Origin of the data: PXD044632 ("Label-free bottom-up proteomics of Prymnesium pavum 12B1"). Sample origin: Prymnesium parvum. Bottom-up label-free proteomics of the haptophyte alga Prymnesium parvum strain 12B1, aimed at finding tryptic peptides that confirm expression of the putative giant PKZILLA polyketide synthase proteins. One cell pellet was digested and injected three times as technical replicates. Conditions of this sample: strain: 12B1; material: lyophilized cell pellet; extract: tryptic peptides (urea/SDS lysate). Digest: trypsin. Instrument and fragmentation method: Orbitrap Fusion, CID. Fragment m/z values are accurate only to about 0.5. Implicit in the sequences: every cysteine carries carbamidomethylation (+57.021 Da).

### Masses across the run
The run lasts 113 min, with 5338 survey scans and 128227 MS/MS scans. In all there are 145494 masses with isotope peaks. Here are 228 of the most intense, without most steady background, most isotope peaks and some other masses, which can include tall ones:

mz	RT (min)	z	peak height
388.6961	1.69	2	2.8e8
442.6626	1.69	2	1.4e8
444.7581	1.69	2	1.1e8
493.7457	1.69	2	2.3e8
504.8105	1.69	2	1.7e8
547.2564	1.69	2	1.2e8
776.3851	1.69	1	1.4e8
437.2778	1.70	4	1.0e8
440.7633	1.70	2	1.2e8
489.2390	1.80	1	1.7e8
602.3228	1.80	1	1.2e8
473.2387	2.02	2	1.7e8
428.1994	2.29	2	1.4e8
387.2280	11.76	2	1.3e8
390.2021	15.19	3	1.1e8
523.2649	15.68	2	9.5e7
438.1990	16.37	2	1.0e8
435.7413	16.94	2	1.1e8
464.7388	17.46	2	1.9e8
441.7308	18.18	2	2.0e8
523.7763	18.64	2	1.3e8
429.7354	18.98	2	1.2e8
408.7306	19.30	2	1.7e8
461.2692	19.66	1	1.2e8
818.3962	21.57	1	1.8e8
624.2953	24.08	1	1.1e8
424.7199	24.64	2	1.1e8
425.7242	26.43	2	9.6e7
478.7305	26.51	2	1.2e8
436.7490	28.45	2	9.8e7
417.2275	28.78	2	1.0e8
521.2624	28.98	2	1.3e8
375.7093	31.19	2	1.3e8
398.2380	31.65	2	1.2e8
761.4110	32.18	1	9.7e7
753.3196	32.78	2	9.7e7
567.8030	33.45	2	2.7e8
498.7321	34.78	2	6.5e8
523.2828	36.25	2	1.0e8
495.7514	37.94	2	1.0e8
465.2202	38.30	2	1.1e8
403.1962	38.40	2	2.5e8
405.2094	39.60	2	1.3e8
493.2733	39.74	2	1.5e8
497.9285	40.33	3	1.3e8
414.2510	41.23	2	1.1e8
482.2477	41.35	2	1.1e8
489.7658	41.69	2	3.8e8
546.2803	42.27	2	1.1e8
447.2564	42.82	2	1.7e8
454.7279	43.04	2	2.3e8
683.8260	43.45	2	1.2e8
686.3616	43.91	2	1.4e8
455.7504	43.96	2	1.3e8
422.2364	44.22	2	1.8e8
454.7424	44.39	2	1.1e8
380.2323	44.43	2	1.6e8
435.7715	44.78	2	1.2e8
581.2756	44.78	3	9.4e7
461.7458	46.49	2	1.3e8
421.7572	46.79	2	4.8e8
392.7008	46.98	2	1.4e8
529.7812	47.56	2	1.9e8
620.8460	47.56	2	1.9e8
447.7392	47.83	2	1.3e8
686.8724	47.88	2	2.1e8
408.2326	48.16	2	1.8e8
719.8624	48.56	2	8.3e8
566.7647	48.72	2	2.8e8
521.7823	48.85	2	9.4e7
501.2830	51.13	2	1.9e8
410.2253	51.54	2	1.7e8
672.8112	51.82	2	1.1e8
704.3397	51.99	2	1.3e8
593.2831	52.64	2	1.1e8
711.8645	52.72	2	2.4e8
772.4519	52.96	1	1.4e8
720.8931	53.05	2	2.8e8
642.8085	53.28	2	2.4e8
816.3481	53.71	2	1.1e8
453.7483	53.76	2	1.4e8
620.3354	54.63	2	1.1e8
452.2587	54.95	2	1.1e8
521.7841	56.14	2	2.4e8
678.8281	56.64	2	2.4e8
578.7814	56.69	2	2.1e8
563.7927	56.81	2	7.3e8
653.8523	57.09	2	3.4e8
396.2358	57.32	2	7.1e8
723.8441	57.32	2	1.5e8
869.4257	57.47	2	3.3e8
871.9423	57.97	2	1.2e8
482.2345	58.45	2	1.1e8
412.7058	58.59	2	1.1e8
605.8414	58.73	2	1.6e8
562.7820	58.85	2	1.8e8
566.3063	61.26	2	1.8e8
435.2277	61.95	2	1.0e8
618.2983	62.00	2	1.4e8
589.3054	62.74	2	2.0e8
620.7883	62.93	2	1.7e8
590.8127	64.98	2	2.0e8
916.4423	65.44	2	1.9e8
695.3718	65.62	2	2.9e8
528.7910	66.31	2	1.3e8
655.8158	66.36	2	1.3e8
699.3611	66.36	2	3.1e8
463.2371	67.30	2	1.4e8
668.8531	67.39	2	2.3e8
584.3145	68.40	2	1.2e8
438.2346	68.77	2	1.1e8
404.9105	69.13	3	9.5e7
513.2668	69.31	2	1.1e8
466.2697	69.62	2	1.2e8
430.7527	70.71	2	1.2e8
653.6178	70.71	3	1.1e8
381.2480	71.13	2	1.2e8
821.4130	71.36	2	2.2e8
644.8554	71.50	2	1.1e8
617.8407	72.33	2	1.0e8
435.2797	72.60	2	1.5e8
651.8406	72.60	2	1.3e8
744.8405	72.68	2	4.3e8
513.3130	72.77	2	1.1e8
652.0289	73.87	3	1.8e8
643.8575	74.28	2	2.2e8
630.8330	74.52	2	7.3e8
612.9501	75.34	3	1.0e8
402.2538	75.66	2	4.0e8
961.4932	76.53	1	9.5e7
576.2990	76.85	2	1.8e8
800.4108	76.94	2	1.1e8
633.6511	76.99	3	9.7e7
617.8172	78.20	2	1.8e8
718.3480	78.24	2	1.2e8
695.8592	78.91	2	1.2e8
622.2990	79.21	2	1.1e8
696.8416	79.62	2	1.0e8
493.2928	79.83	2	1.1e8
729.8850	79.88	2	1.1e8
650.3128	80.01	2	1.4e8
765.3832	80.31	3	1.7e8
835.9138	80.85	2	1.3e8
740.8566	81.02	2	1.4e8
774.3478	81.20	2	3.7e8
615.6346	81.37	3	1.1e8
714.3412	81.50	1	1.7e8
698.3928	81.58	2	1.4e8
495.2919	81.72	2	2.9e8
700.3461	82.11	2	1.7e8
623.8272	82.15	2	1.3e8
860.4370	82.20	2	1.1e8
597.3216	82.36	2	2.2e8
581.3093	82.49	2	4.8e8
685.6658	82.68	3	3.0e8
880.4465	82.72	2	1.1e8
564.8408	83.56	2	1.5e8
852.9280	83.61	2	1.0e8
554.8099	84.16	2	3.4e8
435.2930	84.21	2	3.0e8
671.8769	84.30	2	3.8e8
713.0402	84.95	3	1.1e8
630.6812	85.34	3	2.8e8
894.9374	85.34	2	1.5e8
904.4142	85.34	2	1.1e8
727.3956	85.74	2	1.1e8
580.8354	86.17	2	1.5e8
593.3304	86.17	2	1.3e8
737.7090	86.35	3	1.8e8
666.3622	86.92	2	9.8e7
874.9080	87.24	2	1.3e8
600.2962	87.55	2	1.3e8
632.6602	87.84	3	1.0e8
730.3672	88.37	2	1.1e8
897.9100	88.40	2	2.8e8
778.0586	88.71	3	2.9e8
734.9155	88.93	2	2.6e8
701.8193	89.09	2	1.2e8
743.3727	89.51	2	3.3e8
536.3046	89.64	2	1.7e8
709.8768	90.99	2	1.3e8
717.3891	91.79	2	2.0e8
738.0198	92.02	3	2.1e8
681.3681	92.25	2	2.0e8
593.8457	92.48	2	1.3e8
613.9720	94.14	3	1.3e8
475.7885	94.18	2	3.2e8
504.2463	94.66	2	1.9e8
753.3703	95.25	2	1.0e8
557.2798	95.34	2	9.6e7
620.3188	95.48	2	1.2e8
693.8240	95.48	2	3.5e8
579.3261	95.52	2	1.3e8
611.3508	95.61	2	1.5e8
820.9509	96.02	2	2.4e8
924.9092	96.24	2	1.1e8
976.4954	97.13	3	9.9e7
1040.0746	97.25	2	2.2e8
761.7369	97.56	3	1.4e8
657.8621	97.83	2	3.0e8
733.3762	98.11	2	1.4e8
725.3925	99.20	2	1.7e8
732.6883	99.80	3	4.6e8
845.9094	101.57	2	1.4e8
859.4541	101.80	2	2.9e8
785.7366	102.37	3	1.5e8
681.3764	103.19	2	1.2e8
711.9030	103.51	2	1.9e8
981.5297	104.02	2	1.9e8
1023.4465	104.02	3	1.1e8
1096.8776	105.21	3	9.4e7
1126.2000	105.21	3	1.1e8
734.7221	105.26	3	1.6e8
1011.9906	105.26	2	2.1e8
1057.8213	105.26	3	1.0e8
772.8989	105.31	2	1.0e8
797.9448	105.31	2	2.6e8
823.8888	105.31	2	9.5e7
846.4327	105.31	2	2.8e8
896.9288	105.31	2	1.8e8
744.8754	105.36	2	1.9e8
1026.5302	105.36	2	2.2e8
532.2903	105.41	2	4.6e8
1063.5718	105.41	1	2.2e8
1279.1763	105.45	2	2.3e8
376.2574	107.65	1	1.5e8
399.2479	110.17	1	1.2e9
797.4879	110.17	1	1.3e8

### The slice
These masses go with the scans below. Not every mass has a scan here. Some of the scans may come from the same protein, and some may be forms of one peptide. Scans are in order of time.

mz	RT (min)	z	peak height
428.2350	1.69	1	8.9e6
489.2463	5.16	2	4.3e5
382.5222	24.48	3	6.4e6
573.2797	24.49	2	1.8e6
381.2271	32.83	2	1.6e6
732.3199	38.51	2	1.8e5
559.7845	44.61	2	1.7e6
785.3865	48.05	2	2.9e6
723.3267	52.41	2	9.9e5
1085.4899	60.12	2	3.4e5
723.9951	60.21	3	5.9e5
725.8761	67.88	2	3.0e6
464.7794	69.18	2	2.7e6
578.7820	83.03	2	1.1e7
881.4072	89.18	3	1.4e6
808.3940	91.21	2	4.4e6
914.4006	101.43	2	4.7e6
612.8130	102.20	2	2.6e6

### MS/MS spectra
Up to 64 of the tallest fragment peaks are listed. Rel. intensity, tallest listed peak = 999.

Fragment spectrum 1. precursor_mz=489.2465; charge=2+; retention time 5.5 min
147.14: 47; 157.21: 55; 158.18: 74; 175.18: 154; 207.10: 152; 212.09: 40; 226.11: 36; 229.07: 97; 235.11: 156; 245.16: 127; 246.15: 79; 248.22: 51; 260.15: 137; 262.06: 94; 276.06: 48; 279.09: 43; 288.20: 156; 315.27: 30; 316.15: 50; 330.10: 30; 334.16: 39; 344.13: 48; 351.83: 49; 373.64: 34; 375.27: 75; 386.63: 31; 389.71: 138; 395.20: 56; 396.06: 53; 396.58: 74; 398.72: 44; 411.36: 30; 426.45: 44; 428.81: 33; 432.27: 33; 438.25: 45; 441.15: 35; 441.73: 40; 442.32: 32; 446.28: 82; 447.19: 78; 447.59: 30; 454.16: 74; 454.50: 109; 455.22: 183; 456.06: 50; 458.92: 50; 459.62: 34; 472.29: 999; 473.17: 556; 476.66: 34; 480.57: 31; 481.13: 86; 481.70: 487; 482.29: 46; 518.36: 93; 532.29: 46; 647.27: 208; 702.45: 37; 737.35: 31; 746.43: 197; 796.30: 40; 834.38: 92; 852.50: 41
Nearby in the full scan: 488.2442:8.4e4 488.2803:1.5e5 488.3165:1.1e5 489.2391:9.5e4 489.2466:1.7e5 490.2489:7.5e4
Identified fragments: no assignments
Peptide matches: no peptide assigned

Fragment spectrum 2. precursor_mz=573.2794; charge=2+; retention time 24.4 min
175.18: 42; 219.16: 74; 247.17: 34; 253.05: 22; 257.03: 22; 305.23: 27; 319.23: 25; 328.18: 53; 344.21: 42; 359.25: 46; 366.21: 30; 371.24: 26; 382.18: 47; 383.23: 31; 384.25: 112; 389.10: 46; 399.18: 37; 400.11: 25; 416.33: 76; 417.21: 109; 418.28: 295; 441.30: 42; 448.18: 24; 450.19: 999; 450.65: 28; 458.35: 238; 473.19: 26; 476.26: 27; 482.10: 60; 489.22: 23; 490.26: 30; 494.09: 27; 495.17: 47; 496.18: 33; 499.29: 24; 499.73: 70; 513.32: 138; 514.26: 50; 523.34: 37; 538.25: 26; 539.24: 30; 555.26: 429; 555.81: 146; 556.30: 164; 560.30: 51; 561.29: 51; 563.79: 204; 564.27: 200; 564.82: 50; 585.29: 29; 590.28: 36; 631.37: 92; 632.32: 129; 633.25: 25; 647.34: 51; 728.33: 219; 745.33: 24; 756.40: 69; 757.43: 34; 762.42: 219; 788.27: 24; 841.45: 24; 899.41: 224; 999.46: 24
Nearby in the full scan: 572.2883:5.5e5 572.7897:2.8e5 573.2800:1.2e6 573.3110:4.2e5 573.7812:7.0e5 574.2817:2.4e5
Identified fragments:
450.19  y8(2+) or b8(2+)
418.28  y4
899.41  y8
728.33  b6
762.42  y7
564.27  precursor-H2O(2+)
384.25  b3
219.16  a2
647.34  y6
247.17  b2
366.21  b3-H2O
585.29  a5
305.23  y3
499.29  b4
745.33  y7-NH3
999.46  b9
841.45  b7
Peptide matches:
#1 FVHDNDLGTK, probability 0.99
From: F5/8 type C domain-containing protein (AB1Y20_019181, A0AB34JTA6)

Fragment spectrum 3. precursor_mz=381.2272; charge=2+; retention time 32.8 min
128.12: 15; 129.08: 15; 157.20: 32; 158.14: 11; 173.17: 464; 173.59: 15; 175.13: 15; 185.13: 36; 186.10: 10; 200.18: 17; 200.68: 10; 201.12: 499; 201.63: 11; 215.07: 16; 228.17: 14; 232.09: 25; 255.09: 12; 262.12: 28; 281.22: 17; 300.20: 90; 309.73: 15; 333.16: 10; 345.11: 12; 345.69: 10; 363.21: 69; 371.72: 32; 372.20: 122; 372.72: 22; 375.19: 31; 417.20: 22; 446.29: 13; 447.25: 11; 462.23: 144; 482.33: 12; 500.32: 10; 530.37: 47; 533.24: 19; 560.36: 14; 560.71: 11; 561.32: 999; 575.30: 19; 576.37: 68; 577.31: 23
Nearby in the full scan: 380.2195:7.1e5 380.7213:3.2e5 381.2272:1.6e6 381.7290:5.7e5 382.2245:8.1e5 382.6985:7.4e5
Identified fragments:
561.32  y5
201.12  b2
173.17  a2
462.23  y4
372.20  precursor-H2O(2+)
300.20  b3
157.20  y1-H2O
375.19  y3
262.12  y2
Peptide matches:
#1 TVVSLSR, probability 0.95
From: F5/8 type C domain-containing protein (AB1Y20_019181, A0AB34JTA6)

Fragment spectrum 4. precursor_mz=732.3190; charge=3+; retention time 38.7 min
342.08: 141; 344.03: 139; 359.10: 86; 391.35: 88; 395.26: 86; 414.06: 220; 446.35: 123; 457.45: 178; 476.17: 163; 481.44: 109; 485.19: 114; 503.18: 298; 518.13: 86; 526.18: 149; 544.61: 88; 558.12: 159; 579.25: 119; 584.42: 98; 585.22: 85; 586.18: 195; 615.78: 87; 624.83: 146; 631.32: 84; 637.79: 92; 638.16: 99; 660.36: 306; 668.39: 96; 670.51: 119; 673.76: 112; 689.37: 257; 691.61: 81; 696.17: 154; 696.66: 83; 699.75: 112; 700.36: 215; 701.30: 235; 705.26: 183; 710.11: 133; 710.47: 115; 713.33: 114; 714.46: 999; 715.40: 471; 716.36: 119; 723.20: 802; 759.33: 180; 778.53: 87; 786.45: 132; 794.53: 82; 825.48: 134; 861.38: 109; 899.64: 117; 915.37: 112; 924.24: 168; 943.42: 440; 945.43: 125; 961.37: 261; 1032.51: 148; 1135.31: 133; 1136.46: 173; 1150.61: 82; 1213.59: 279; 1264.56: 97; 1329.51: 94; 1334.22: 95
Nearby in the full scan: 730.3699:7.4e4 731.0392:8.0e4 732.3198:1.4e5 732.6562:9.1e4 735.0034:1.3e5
Identified fragments: no assignments
Peptide matches: no reliable match

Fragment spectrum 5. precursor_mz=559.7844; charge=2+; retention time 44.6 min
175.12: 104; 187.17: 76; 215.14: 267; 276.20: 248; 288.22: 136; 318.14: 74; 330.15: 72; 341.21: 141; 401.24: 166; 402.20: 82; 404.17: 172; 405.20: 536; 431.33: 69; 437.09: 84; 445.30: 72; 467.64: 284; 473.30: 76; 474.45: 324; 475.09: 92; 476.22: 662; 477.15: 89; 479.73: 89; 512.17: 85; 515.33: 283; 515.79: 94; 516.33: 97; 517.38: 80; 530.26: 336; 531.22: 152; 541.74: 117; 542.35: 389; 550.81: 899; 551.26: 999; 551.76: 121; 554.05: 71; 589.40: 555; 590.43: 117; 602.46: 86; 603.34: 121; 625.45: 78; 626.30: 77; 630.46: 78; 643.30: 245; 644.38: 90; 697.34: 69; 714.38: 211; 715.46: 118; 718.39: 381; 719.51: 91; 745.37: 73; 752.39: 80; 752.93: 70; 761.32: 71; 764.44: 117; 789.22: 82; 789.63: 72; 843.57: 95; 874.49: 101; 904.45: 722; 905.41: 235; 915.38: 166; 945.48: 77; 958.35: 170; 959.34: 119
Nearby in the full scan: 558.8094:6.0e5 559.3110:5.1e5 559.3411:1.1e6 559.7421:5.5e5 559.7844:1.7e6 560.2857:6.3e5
Identified fragments:
551.26  precursor-H2O(2+)
904.45  y8
476.22  y4
589.40  y5
405.20  y3
718.39  y6
530.26  b5
215.14  b2
276.20  y2
643.30  b6
905.41  y8 iso1
714.38  b7
401.24  b4
531.22  b5 iso1
715.46  b7 iso1
590.43  y5 iso1
175.12  y1
843.57  b8
719.51  y6 iso1
644.38  b6 iso1
477.15  y4 iso1
512.17  b5-H2O
625.45  b6-H2O
187.17  a2
330.15  b3
697.34  b7-NH3
Peptide matches:
#1 LTDAELAETR, probability 0.99
From: Signal recognition particle SRP54 subunit M-domain domain-containing protein (AB1Y20_016434, A0AB34ICQ4)

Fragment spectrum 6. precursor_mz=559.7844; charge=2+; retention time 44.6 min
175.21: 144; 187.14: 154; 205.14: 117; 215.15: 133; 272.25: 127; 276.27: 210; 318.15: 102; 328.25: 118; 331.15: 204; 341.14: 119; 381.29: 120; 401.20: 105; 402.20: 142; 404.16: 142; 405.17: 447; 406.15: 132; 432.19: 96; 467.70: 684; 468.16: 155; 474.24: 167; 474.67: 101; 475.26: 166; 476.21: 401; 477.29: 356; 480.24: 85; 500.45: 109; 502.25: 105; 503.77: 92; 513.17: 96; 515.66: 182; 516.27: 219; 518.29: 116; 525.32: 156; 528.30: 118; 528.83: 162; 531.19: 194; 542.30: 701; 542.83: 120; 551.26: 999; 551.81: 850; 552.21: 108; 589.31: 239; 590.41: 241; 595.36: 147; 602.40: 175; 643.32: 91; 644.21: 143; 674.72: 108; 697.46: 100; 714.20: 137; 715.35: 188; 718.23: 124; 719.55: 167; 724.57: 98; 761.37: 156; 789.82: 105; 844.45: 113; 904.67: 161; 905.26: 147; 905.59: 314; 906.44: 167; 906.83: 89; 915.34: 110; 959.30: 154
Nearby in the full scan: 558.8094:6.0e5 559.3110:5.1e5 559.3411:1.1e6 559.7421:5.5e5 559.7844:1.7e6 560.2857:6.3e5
Same precursor as scan 5 and at about the same time. Recurring here: scan 5's b4, b6, y1, y2, y3, y4, y5 and y6.
Identified fragments:
405.17  y3
476.21  y4
589.31  y5
276.27  y2
187.14  a2
175.21  y1
215.15  b2
406.15  y3 iso1
718.23  y6
401.20  b4
643.32  b6
Peptide matches:
#1 LTDAELAETR, probability 0.99
From: Signal recognition particle SRP54 subunit M-domain domain-containing protein (AB1Y20_016434, A0AB34ICQ4)

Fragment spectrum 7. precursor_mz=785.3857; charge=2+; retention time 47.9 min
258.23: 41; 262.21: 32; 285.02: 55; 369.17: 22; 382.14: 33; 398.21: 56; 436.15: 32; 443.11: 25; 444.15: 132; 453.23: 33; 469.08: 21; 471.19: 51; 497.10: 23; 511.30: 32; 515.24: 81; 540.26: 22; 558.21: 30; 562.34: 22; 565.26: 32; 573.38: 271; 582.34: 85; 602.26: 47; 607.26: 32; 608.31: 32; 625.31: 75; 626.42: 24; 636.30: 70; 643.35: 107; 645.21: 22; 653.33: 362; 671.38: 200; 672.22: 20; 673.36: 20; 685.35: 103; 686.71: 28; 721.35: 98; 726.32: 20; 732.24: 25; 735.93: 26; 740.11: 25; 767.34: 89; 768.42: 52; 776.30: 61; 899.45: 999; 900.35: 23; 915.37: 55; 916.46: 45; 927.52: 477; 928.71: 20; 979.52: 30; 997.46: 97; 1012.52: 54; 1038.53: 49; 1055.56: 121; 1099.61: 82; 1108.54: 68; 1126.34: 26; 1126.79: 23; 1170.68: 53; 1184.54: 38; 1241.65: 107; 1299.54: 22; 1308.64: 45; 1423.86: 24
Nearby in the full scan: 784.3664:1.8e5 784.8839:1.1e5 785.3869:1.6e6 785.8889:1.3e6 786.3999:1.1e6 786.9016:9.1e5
Identified fragments:
927.52  y8
573.38  y5
1055.56  y9
643.35  b7
1241.65  y11
685.35  y13(2+)
997.46  b10
515.24  b6
625.31  b7-H2O
1038.53  y9-NH3
1308.64  b13
258.23  b3
1184.54  y10
262.21  y2
979.52  b10-H2O
928.71  y8 iso1
Peptide matches:
#1 SLGAGEQPEQPTIDK, probability 0.99
From: Signal recognition particle SRP54 subunit M-domain domain-containing protein (AB1Y20_016434, A0AB34ICQ4)

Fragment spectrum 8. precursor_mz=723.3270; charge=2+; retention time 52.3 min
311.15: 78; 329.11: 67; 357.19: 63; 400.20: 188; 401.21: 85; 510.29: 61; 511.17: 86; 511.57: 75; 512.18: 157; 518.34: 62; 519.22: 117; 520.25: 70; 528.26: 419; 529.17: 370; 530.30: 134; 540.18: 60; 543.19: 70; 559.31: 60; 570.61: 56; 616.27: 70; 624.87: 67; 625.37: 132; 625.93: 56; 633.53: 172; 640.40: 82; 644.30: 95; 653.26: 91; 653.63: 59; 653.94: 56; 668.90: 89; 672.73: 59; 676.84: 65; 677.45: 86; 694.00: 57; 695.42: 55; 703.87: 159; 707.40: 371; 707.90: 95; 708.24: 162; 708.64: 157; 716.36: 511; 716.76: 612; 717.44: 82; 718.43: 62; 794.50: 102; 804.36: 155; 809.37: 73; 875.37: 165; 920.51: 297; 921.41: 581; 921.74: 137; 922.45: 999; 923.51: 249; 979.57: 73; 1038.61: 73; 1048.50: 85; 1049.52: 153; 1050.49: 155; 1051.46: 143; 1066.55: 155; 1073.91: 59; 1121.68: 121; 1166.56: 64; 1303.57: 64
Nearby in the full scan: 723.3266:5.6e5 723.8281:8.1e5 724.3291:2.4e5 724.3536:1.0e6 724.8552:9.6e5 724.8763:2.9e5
Identified fragments: no assignments
Peptide matches: no reliable match

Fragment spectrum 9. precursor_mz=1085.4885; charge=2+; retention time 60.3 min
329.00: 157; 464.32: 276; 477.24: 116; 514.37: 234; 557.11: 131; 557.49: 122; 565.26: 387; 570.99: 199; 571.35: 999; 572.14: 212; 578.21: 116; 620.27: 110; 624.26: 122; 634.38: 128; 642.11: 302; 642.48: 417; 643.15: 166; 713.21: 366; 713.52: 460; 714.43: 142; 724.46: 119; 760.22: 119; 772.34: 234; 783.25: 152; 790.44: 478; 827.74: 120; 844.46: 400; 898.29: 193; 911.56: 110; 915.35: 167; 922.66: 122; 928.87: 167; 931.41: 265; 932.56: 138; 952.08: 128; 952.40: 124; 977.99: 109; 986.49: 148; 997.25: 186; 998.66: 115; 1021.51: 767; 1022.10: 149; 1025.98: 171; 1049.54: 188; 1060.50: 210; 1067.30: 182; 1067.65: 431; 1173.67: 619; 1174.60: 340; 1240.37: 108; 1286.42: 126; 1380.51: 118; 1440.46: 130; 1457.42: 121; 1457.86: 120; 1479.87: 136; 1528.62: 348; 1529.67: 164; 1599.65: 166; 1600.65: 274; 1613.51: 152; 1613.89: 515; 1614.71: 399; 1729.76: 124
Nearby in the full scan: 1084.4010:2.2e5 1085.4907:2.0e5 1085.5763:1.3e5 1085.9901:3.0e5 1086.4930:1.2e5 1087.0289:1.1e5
Identified fragments:
571.35  y6
1173.67  y12
1613.89  y16
713.52  y8
642.48  y7
844.46  y9
1614.71  y16 iso1
1528.62  b15
1174.60  y12 iso1
931.41  y10
514.37  y5
898.29  b9
997.25  b10
1599.65  b16
1529.67  b15 iso1
783.25  b8
714.43  y8 iso1
932.56  y10 iso1
557.11  b6
624.26  y7-H2O
1457.86  b14
Peptide matches:
#1 IAAGEDPEDVNQSMAAGPGANR, probability 0.90
From: Signal recognition particle SRP54 subunit M-domain domain-containing protein (AB1Y20_016434, A0AB34ICQ4)

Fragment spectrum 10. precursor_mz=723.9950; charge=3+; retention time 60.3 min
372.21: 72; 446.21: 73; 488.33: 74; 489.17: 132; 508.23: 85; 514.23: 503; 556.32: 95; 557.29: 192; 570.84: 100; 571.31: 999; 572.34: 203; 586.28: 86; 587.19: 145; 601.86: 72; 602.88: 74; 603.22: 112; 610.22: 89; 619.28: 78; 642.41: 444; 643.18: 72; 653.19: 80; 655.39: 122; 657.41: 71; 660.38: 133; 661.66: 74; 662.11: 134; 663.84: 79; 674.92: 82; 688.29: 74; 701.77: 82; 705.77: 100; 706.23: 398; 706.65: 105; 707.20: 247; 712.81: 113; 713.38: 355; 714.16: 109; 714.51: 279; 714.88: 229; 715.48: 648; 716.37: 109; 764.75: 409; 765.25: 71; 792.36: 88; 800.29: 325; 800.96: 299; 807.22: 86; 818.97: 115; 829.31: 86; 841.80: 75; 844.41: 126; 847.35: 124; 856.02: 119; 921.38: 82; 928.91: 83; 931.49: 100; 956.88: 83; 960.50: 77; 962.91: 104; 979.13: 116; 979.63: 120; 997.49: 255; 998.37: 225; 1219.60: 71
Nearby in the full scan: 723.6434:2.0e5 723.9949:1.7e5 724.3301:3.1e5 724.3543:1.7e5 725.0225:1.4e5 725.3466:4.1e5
The same neutral mass as scan 9, at another charge and at about the same time. Shared peaks include scan 9's b6, b10, y5, y6, y7, y8, y9 and y10.
Identified fragments:
571.31  y6
514.23  y5
642.41  y7
764.75  b15(2+)
713.38  y8
800.29  b16(2+)
997.49  b10
572.34  y6 iso1
557.29  b6
587.19  y12(2+)
844.41  y9
856.02  y17-H2O(2+)
931.49  y10
556.32  b11(2+)
663.84  b13(2+)
Peptide matches:
#1 IAAGEDPEDVNQSMAAGPGANR, probability 0.90
From: Signal recognition particle SRP54 subunit M-domain domain-containing protein (AB1Y20_016434, A0AB34ICQ4)

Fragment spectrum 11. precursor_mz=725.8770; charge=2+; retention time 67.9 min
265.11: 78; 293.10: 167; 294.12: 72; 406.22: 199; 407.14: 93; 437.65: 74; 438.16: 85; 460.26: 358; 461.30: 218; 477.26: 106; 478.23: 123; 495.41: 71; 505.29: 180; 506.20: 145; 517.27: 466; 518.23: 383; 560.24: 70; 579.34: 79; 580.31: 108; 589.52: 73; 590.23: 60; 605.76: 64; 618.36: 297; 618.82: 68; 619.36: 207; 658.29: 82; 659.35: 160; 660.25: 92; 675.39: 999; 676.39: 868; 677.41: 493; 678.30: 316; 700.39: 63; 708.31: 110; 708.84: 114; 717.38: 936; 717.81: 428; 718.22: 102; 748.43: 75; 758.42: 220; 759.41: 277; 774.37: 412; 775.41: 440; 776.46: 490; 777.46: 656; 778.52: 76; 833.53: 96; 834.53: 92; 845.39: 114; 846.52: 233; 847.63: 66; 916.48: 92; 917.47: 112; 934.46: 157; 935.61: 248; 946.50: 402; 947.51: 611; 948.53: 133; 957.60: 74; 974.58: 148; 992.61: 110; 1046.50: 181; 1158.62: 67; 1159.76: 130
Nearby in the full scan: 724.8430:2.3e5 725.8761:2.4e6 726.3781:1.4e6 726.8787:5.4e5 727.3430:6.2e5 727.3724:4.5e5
Identified fragments:
675.39  y7
776.46  b7
517.27  y5
774.37  y8
946.50  y10
618.36  y6
758.42  b7-H2O
406.22  b3
505.29  b4
293.10  b2
659.35  b6-H2O
934.46  b9
845.39  y9
580.31  y12(2+)
477.26  a4
833.53  b8
916.48  b9-H2O
658.29  y7-NH3
265.11  a2
748.43  a7
1158.62  y12
Peptide matches:
#1 YELVTAVGTAPSSR, probability 0.98
From: F5/8 type C domain-containing protein (AB1Y20_019181, A0AB34JTA6)

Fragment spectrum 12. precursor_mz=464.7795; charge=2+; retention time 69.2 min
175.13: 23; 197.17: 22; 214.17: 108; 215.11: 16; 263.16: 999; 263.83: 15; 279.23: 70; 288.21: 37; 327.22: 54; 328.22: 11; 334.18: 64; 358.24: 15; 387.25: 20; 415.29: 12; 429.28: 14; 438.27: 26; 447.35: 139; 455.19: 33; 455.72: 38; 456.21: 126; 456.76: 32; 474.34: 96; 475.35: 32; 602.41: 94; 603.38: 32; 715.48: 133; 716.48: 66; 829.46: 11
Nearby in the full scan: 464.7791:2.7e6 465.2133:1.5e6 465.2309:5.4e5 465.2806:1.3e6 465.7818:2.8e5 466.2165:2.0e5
Identified fragments:
715.48  y6
214.17  b2
474.34  y4
602.41  y5
716.48  y6 iso1
327.22  b3
455.72  precursor-H2O(2+)
288.21  y2
455.19  b4
603.38  y5 iso1
475.35  y4 iso1
438.27  b4-NH3
175.13  y1
197.17  b2-NH3
387.25  y3
Peptide matches:
#1 VNLQSVLR, probability 0.99
From: F5/8 type C domain-containing protein (AB1Y20_019181, A0AB34JTA6)

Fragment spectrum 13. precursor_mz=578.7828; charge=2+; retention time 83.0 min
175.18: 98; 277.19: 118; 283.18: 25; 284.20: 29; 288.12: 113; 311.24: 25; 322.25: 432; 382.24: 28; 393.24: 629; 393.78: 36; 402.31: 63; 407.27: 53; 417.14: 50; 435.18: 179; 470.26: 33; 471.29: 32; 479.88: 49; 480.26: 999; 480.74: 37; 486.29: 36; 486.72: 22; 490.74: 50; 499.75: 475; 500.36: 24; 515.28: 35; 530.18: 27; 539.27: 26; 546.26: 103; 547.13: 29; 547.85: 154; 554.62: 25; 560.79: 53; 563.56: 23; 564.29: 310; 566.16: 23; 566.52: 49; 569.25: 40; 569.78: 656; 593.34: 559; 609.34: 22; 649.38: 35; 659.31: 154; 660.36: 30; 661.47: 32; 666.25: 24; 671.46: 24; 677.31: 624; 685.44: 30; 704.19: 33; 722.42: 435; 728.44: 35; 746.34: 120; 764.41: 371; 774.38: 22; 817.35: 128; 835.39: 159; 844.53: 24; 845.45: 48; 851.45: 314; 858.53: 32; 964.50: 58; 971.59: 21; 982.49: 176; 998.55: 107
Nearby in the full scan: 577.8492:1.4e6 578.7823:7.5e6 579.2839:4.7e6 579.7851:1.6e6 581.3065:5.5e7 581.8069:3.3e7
Identified fragments:
480.26  y4
569.78  precursor-H2O(2+)
393.24  y3
677.31  b6
593.34  y5
499.75  y8(2+)
722.42  y6
322.25  y2
764.41  b7
851.45  y7
564.29  b5
435.18  b4
982.49  b9
835.39  b8
659.31  b6-H2O
817.35  b8-H2O
746.34  b7-H2O
288.12  b3-H2O
998.55  y8
546.26  b5-H2O
175.18  y1
964.50  b9-H2O
407.27  a4
649.38  a6
660.36  b6-H2O iso1
547.13  b5-H2O iso1
Peptide matches:
#1 GTFEEISAFR, probability 0.99
From: Uncharacterized protein (AB1Y20_005137, A0AB34J6E0)

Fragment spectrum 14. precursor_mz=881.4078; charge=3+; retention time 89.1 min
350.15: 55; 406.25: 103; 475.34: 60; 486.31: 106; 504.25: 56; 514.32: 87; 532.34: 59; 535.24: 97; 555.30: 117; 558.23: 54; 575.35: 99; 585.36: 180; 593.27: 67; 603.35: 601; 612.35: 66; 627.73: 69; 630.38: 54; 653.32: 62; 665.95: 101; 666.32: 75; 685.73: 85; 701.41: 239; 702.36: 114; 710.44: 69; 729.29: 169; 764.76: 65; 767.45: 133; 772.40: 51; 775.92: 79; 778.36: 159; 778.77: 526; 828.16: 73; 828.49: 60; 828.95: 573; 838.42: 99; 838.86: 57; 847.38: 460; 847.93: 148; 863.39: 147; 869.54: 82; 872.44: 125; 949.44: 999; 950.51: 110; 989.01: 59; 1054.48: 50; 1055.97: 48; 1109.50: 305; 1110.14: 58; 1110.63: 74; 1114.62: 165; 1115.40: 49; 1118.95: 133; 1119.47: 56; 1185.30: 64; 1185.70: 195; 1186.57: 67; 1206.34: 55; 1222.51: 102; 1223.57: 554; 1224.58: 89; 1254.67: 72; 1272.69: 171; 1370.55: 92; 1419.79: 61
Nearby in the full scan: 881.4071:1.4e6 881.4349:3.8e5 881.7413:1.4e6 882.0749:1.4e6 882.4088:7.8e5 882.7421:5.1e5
Identified fragments:
949.44  y8
1223.57  y10
847.38  b16(2+)
1109.50  y9
701.41  b14-H2O(2+)
1185.70  b12
1272.69  b13
729.29  y12(2+)
1114.62  b11
767.45  b15(2+)
1118.95  b20(2+)
555.30  y9(2+)
950.51  y8 iso1
406.25  y4
1222.51  y22(2+)
838.42  b16-H2O(2+)
535.24  y5
1370.55  y11
1224.58  y10 iso1
666.32  y6
1254.67  b13-H2O
710.44  b14(2+)
1186.57  b12 iso1
593.27  b12(2+)
764.76  y13(2+)
1419.79  b14
475.34  y8(2+)
989.01  b18(2+)
1110.14  b20-H2O(2+)
630.38  b6
1054.48  b19(2+)
Peptide matches:
#1 VVSQSEGKDLAASFNCPWMETSAK, probability 0.90
From: Uncharacterized protein (AB1Y20_005137, A0AB34J6E0)

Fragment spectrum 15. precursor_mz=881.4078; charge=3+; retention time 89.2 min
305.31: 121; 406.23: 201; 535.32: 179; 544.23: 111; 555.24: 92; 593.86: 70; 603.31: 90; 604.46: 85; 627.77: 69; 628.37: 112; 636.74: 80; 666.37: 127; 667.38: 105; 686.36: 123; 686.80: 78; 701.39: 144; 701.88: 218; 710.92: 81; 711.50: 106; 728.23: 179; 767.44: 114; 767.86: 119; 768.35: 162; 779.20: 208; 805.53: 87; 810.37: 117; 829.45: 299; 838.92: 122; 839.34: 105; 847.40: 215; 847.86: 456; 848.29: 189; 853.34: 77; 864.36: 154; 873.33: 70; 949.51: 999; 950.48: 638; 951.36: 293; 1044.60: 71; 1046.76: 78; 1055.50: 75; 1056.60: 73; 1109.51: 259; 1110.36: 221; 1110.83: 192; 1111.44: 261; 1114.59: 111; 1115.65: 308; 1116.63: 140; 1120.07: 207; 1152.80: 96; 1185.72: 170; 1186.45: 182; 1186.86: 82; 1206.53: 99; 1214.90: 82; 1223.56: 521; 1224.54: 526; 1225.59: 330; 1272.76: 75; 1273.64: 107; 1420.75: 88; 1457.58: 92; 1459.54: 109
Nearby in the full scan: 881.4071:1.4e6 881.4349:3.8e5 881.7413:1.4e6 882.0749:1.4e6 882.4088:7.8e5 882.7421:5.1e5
Same precursor as scan 14 and at about the same time. Shared peaks include that scan's b16(2+), y4, y5, y6, y8, y9, y9(2+) and y10.
Identified fragments:
949.51  y8
950.48  y8 iso1
1223.56  y10
847.86  b16(2+)
1109.51  y9
1110.36  y9 iso1
406.23  y4
535.32  y5
1185.72  b12
701.39  b14-H2O(2+)
666.37  y6
305.31  y3
767.86  b15(2+)
1114.59  b11
1206.53  y10-NH3
555.24  y9(2+)
1457.58  y12
636.74  b13(2+)
1272.76  b13
627.77  b13-H2O(2+)
Peptide matches:
#1 VVSQSEGKDLAASFNCPWMETSAK, probability 0.90
From: Uncharacterized protein (AB1Y20_005137, A0AB34J6E0)

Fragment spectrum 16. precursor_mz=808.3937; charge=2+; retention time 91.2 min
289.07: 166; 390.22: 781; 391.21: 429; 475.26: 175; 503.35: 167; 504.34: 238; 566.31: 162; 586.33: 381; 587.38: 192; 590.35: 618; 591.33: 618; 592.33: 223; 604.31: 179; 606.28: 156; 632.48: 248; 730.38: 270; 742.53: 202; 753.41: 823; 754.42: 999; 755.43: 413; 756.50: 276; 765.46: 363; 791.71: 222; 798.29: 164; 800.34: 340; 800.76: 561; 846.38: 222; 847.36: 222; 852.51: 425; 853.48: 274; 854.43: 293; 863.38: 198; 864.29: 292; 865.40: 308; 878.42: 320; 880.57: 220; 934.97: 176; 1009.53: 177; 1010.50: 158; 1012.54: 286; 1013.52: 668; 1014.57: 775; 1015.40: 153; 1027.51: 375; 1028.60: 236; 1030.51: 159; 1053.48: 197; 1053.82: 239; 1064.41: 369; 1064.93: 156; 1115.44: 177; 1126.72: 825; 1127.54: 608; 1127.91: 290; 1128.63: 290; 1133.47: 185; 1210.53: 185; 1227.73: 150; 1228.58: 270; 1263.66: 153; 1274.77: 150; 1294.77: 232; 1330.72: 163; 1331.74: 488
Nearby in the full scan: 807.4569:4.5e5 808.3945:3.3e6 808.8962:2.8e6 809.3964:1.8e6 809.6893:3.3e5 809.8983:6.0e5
Identified fragments:
753.41  y6
390.22  y3
590.35  y5
852.51  y7
586.33  b6-H2O
800.34  precursor-NH3(2+)
1012.54  y8
853.48  y7 iso1
846.38  b8-NH3
863.38  b8
604.31  b6
1009.53  b9-NH3
503.35  y4
289.07  y2
Peptide matches:
#1 TGQGFLCVYSITNR, probability 0.99
From: Uncharacterized protein (AB1Y20_005137, A0AB34J6E0)

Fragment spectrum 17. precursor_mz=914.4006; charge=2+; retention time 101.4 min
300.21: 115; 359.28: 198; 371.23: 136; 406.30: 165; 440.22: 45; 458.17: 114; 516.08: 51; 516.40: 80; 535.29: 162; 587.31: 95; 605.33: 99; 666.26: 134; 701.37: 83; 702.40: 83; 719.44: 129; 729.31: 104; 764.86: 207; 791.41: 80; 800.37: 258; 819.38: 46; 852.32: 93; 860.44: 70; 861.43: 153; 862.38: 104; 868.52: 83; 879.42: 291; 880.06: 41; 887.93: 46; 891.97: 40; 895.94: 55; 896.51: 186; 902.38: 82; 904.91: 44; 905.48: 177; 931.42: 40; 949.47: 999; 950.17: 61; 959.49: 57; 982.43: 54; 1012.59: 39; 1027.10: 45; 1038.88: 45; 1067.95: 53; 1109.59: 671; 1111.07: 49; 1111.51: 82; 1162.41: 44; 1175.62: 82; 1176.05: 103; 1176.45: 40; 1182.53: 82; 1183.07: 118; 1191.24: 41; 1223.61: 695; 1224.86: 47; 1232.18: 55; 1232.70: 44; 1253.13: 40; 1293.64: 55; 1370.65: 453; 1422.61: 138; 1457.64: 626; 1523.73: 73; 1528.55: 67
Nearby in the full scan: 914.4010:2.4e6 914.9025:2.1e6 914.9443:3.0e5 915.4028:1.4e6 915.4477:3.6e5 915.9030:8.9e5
Compared with scan 14, the neutral mass is about 814.41 Da lighter. Shared peaks include scan 14's y5, y6, y8, y9, y10, y11, y12(2+) and y13(2+). Shifted by that mass: that scan's b11 to 300.21 (b3 here), b12 to 371.23 (b4 here), b13 to 458.17 (b5 here), b14 to 605.33 (b6 here).
Identified fragments:
949.47  y8
1223.61  y10
1109.59  y9
1457.64  y12
1370.65  y11
879.42  b8
800.37  y14(2+)
764.86  y13(2+)
905.48  precursor-H2O(2+)
406.30  y4
535.29  y5
861.43  b8-H2O
1422.61  b12
371.23  b4
666.26  y6
719.44  b7
300.21  b3
458.17  b5
729.31  y12(2+)
605.33  b6
587.31  b6-H2O
852.32  y7
701.37  b7-H2O
791.41  y14-H2O(2+)
1523.73  b13
1528.55  y13
959.49  b9-NH3
1293.64  b11
440.22  b5-H2O
1162.41  b10
931.42  y8-H2O
Peptide matches:
#1 DLAASFNCPWMETSAK, probability 0.99
From: Uncharacterized protein (AB1Y20_005137, A0AB34J6E0)

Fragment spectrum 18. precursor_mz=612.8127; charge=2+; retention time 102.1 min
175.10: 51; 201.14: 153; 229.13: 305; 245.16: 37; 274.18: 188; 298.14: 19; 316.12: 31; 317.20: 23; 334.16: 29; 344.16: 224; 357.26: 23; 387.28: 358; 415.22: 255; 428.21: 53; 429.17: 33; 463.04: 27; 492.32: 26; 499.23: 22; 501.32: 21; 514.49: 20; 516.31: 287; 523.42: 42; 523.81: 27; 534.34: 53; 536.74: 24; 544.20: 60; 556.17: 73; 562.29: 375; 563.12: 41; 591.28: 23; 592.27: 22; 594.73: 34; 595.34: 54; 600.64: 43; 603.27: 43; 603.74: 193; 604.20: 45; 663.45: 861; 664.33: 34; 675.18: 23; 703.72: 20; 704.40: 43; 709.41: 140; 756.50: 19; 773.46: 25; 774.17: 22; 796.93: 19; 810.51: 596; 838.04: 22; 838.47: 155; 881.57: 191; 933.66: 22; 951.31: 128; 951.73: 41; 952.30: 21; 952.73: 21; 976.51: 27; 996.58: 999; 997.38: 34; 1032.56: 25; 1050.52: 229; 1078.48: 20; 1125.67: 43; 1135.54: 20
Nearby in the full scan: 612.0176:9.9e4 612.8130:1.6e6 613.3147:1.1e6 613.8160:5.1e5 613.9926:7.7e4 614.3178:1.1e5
Identified fragments:
996.58  y8
663.45  y5
810.51  y6
562.29  b5
387.28  y3
229.13  b2
516.31  y4
415.22  b4
1050.52  b9
344.16  b3
603.74  precursor-H2O(2+)
881.57  y7
274.18  y2
838.47  b7
201.14  a2
709.41  b6
951.31  b8
544.20  b5-H2O
175.10  y1
1125.67  y9
563.12  b5 iso1
664.33  y5 iso1
316.12  a3
1032.56  b9-H2O
Peptide matches:
#1 VEDAFFELVR, probability 0.99
From: Uncharacterized protein (AB1Y20_005137, A0AB34J6E0)

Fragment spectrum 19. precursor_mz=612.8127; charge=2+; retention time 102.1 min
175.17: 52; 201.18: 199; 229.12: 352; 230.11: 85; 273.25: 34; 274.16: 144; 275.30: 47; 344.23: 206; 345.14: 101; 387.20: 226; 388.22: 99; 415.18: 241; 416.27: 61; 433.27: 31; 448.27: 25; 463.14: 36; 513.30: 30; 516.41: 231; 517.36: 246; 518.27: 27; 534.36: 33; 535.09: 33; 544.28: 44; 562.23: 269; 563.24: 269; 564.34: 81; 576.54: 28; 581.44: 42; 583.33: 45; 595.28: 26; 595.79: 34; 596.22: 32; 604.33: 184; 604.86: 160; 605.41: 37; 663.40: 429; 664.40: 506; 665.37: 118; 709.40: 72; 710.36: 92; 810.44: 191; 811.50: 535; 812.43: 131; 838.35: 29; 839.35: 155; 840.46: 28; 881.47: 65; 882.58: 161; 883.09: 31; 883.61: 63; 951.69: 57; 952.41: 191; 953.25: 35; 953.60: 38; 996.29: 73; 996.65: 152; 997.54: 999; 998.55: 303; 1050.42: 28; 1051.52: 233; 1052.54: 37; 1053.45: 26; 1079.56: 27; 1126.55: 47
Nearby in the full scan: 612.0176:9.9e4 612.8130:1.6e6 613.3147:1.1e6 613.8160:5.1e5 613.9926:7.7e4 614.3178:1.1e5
Same precursor as scan 18 and at about the same time. The peaks in common include that scan's b9, y1, y2, y4, y5, y6, y7 and y8.
Identified fragments:
663.40  y5
229.12  b2
562.23  b5
415.18  b4
516.41  y4
387.20  y3 or a4
344.23  b3
201.18  a2
810.44  y6
996.65  y8
274.16  y2
709.40  b6
881.47  y7
416.27  b4 iso1
175.17  y1
544.28  b5-H2O
838.35  b7
1050.42  b9
Peptide matches:
#1 VEDAFFELVR, probability 0.99
From: Uncharacterized protein (AB1Y20_005137, A0AB34J6E0)

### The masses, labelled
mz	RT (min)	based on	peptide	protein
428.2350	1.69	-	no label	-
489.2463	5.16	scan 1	no label	-
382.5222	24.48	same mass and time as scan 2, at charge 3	FVHDNDLGTK	F5/8 type C domain-containing protein (A0AB34JTA6)
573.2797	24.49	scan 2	FVHDNDLGTK	F5/8 type C domain-containing protein (A0AB34JTA6)
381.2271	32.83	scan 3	TVVSLSR	F5/8 type C domain-containing protein (A0AB34JTA6)
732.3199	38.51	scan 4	no label	-
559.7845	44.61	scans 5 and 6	LTDAELAETR	Signal recognition particle SRP54 subunit M-domain domain-containing protein (A0AB34ICQ4)
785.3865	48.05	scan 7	SLGAGEQPEQPTIDK	Signal recognition particle SRP54 subunit M-domain domain-containing protein (A0AB34ICQ4)
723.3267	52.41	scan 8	no label	-
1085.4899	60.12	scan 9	IAAGEDPEDVNQSMAAGPGANR	Signal recognition particle SRP54 subunit M-domain domain-containing protein (A0AB34ICQ4)
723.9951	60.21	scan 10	IAAGEDPEDVNQSMAAGPGANR	Signal recognition particle SRP54 subunit M-domain domain-containing protein (A0AB34ICQ4)
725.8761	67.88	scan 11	YELVTAVGTAPSSR	F5/8 type C domain-containing protein (A0AB34JTA6)
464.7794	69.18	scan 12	VNLQSVLR	F5/8 type C domain-containing protein (A0AB34JTA6)
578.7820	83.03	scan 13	GTFEEISAFR	Uncharacterized protein (A0AB34J6E0)
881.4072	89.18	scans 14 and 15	VVSQSEGKDLAASFNCPWMETSAK	Uncharacterized protein (A0AB34J6E0)
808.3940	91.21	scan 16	TGQGFLCVYSITNR	Uncharacterized protein (A0AB34J6E0)
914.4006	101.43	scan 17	DLAASFNCPWMETSAK	Uncharacterized protein (A0AB34J6E0)
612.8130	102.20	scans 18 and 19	VEDAFFELVR	Uncharacterized protein (A0AB34J6E0)

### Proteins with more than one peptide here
- Scans 2, 3, 11 and 12: 4 peptides of F5/8 type C domain-containing protein (AB1Y20_019181, A0AB34JTA6). These scans cover residues 263-270, 374-380, 1555-1564 and 2495-2508 of its 3481 residues.
- Scans 5, 6, 7, 9 and 10: 3 peptides of Signal recognition particle SRP54 subunit M-domain domain-containing protein (AB1Y20_016434, A0AB34ICQ4). These scans cover residues 66-80, 130-139 and 209-230 of its 246 residues.
- Scans 13, 14, 15, 16, 17, 18 and 19: 5 peptides of Uncharacterized protein (AB1Y20_005137, A0AB34J6E0). These scans cover residues 74-97, 125-148 and 153-162 of its 187 residues.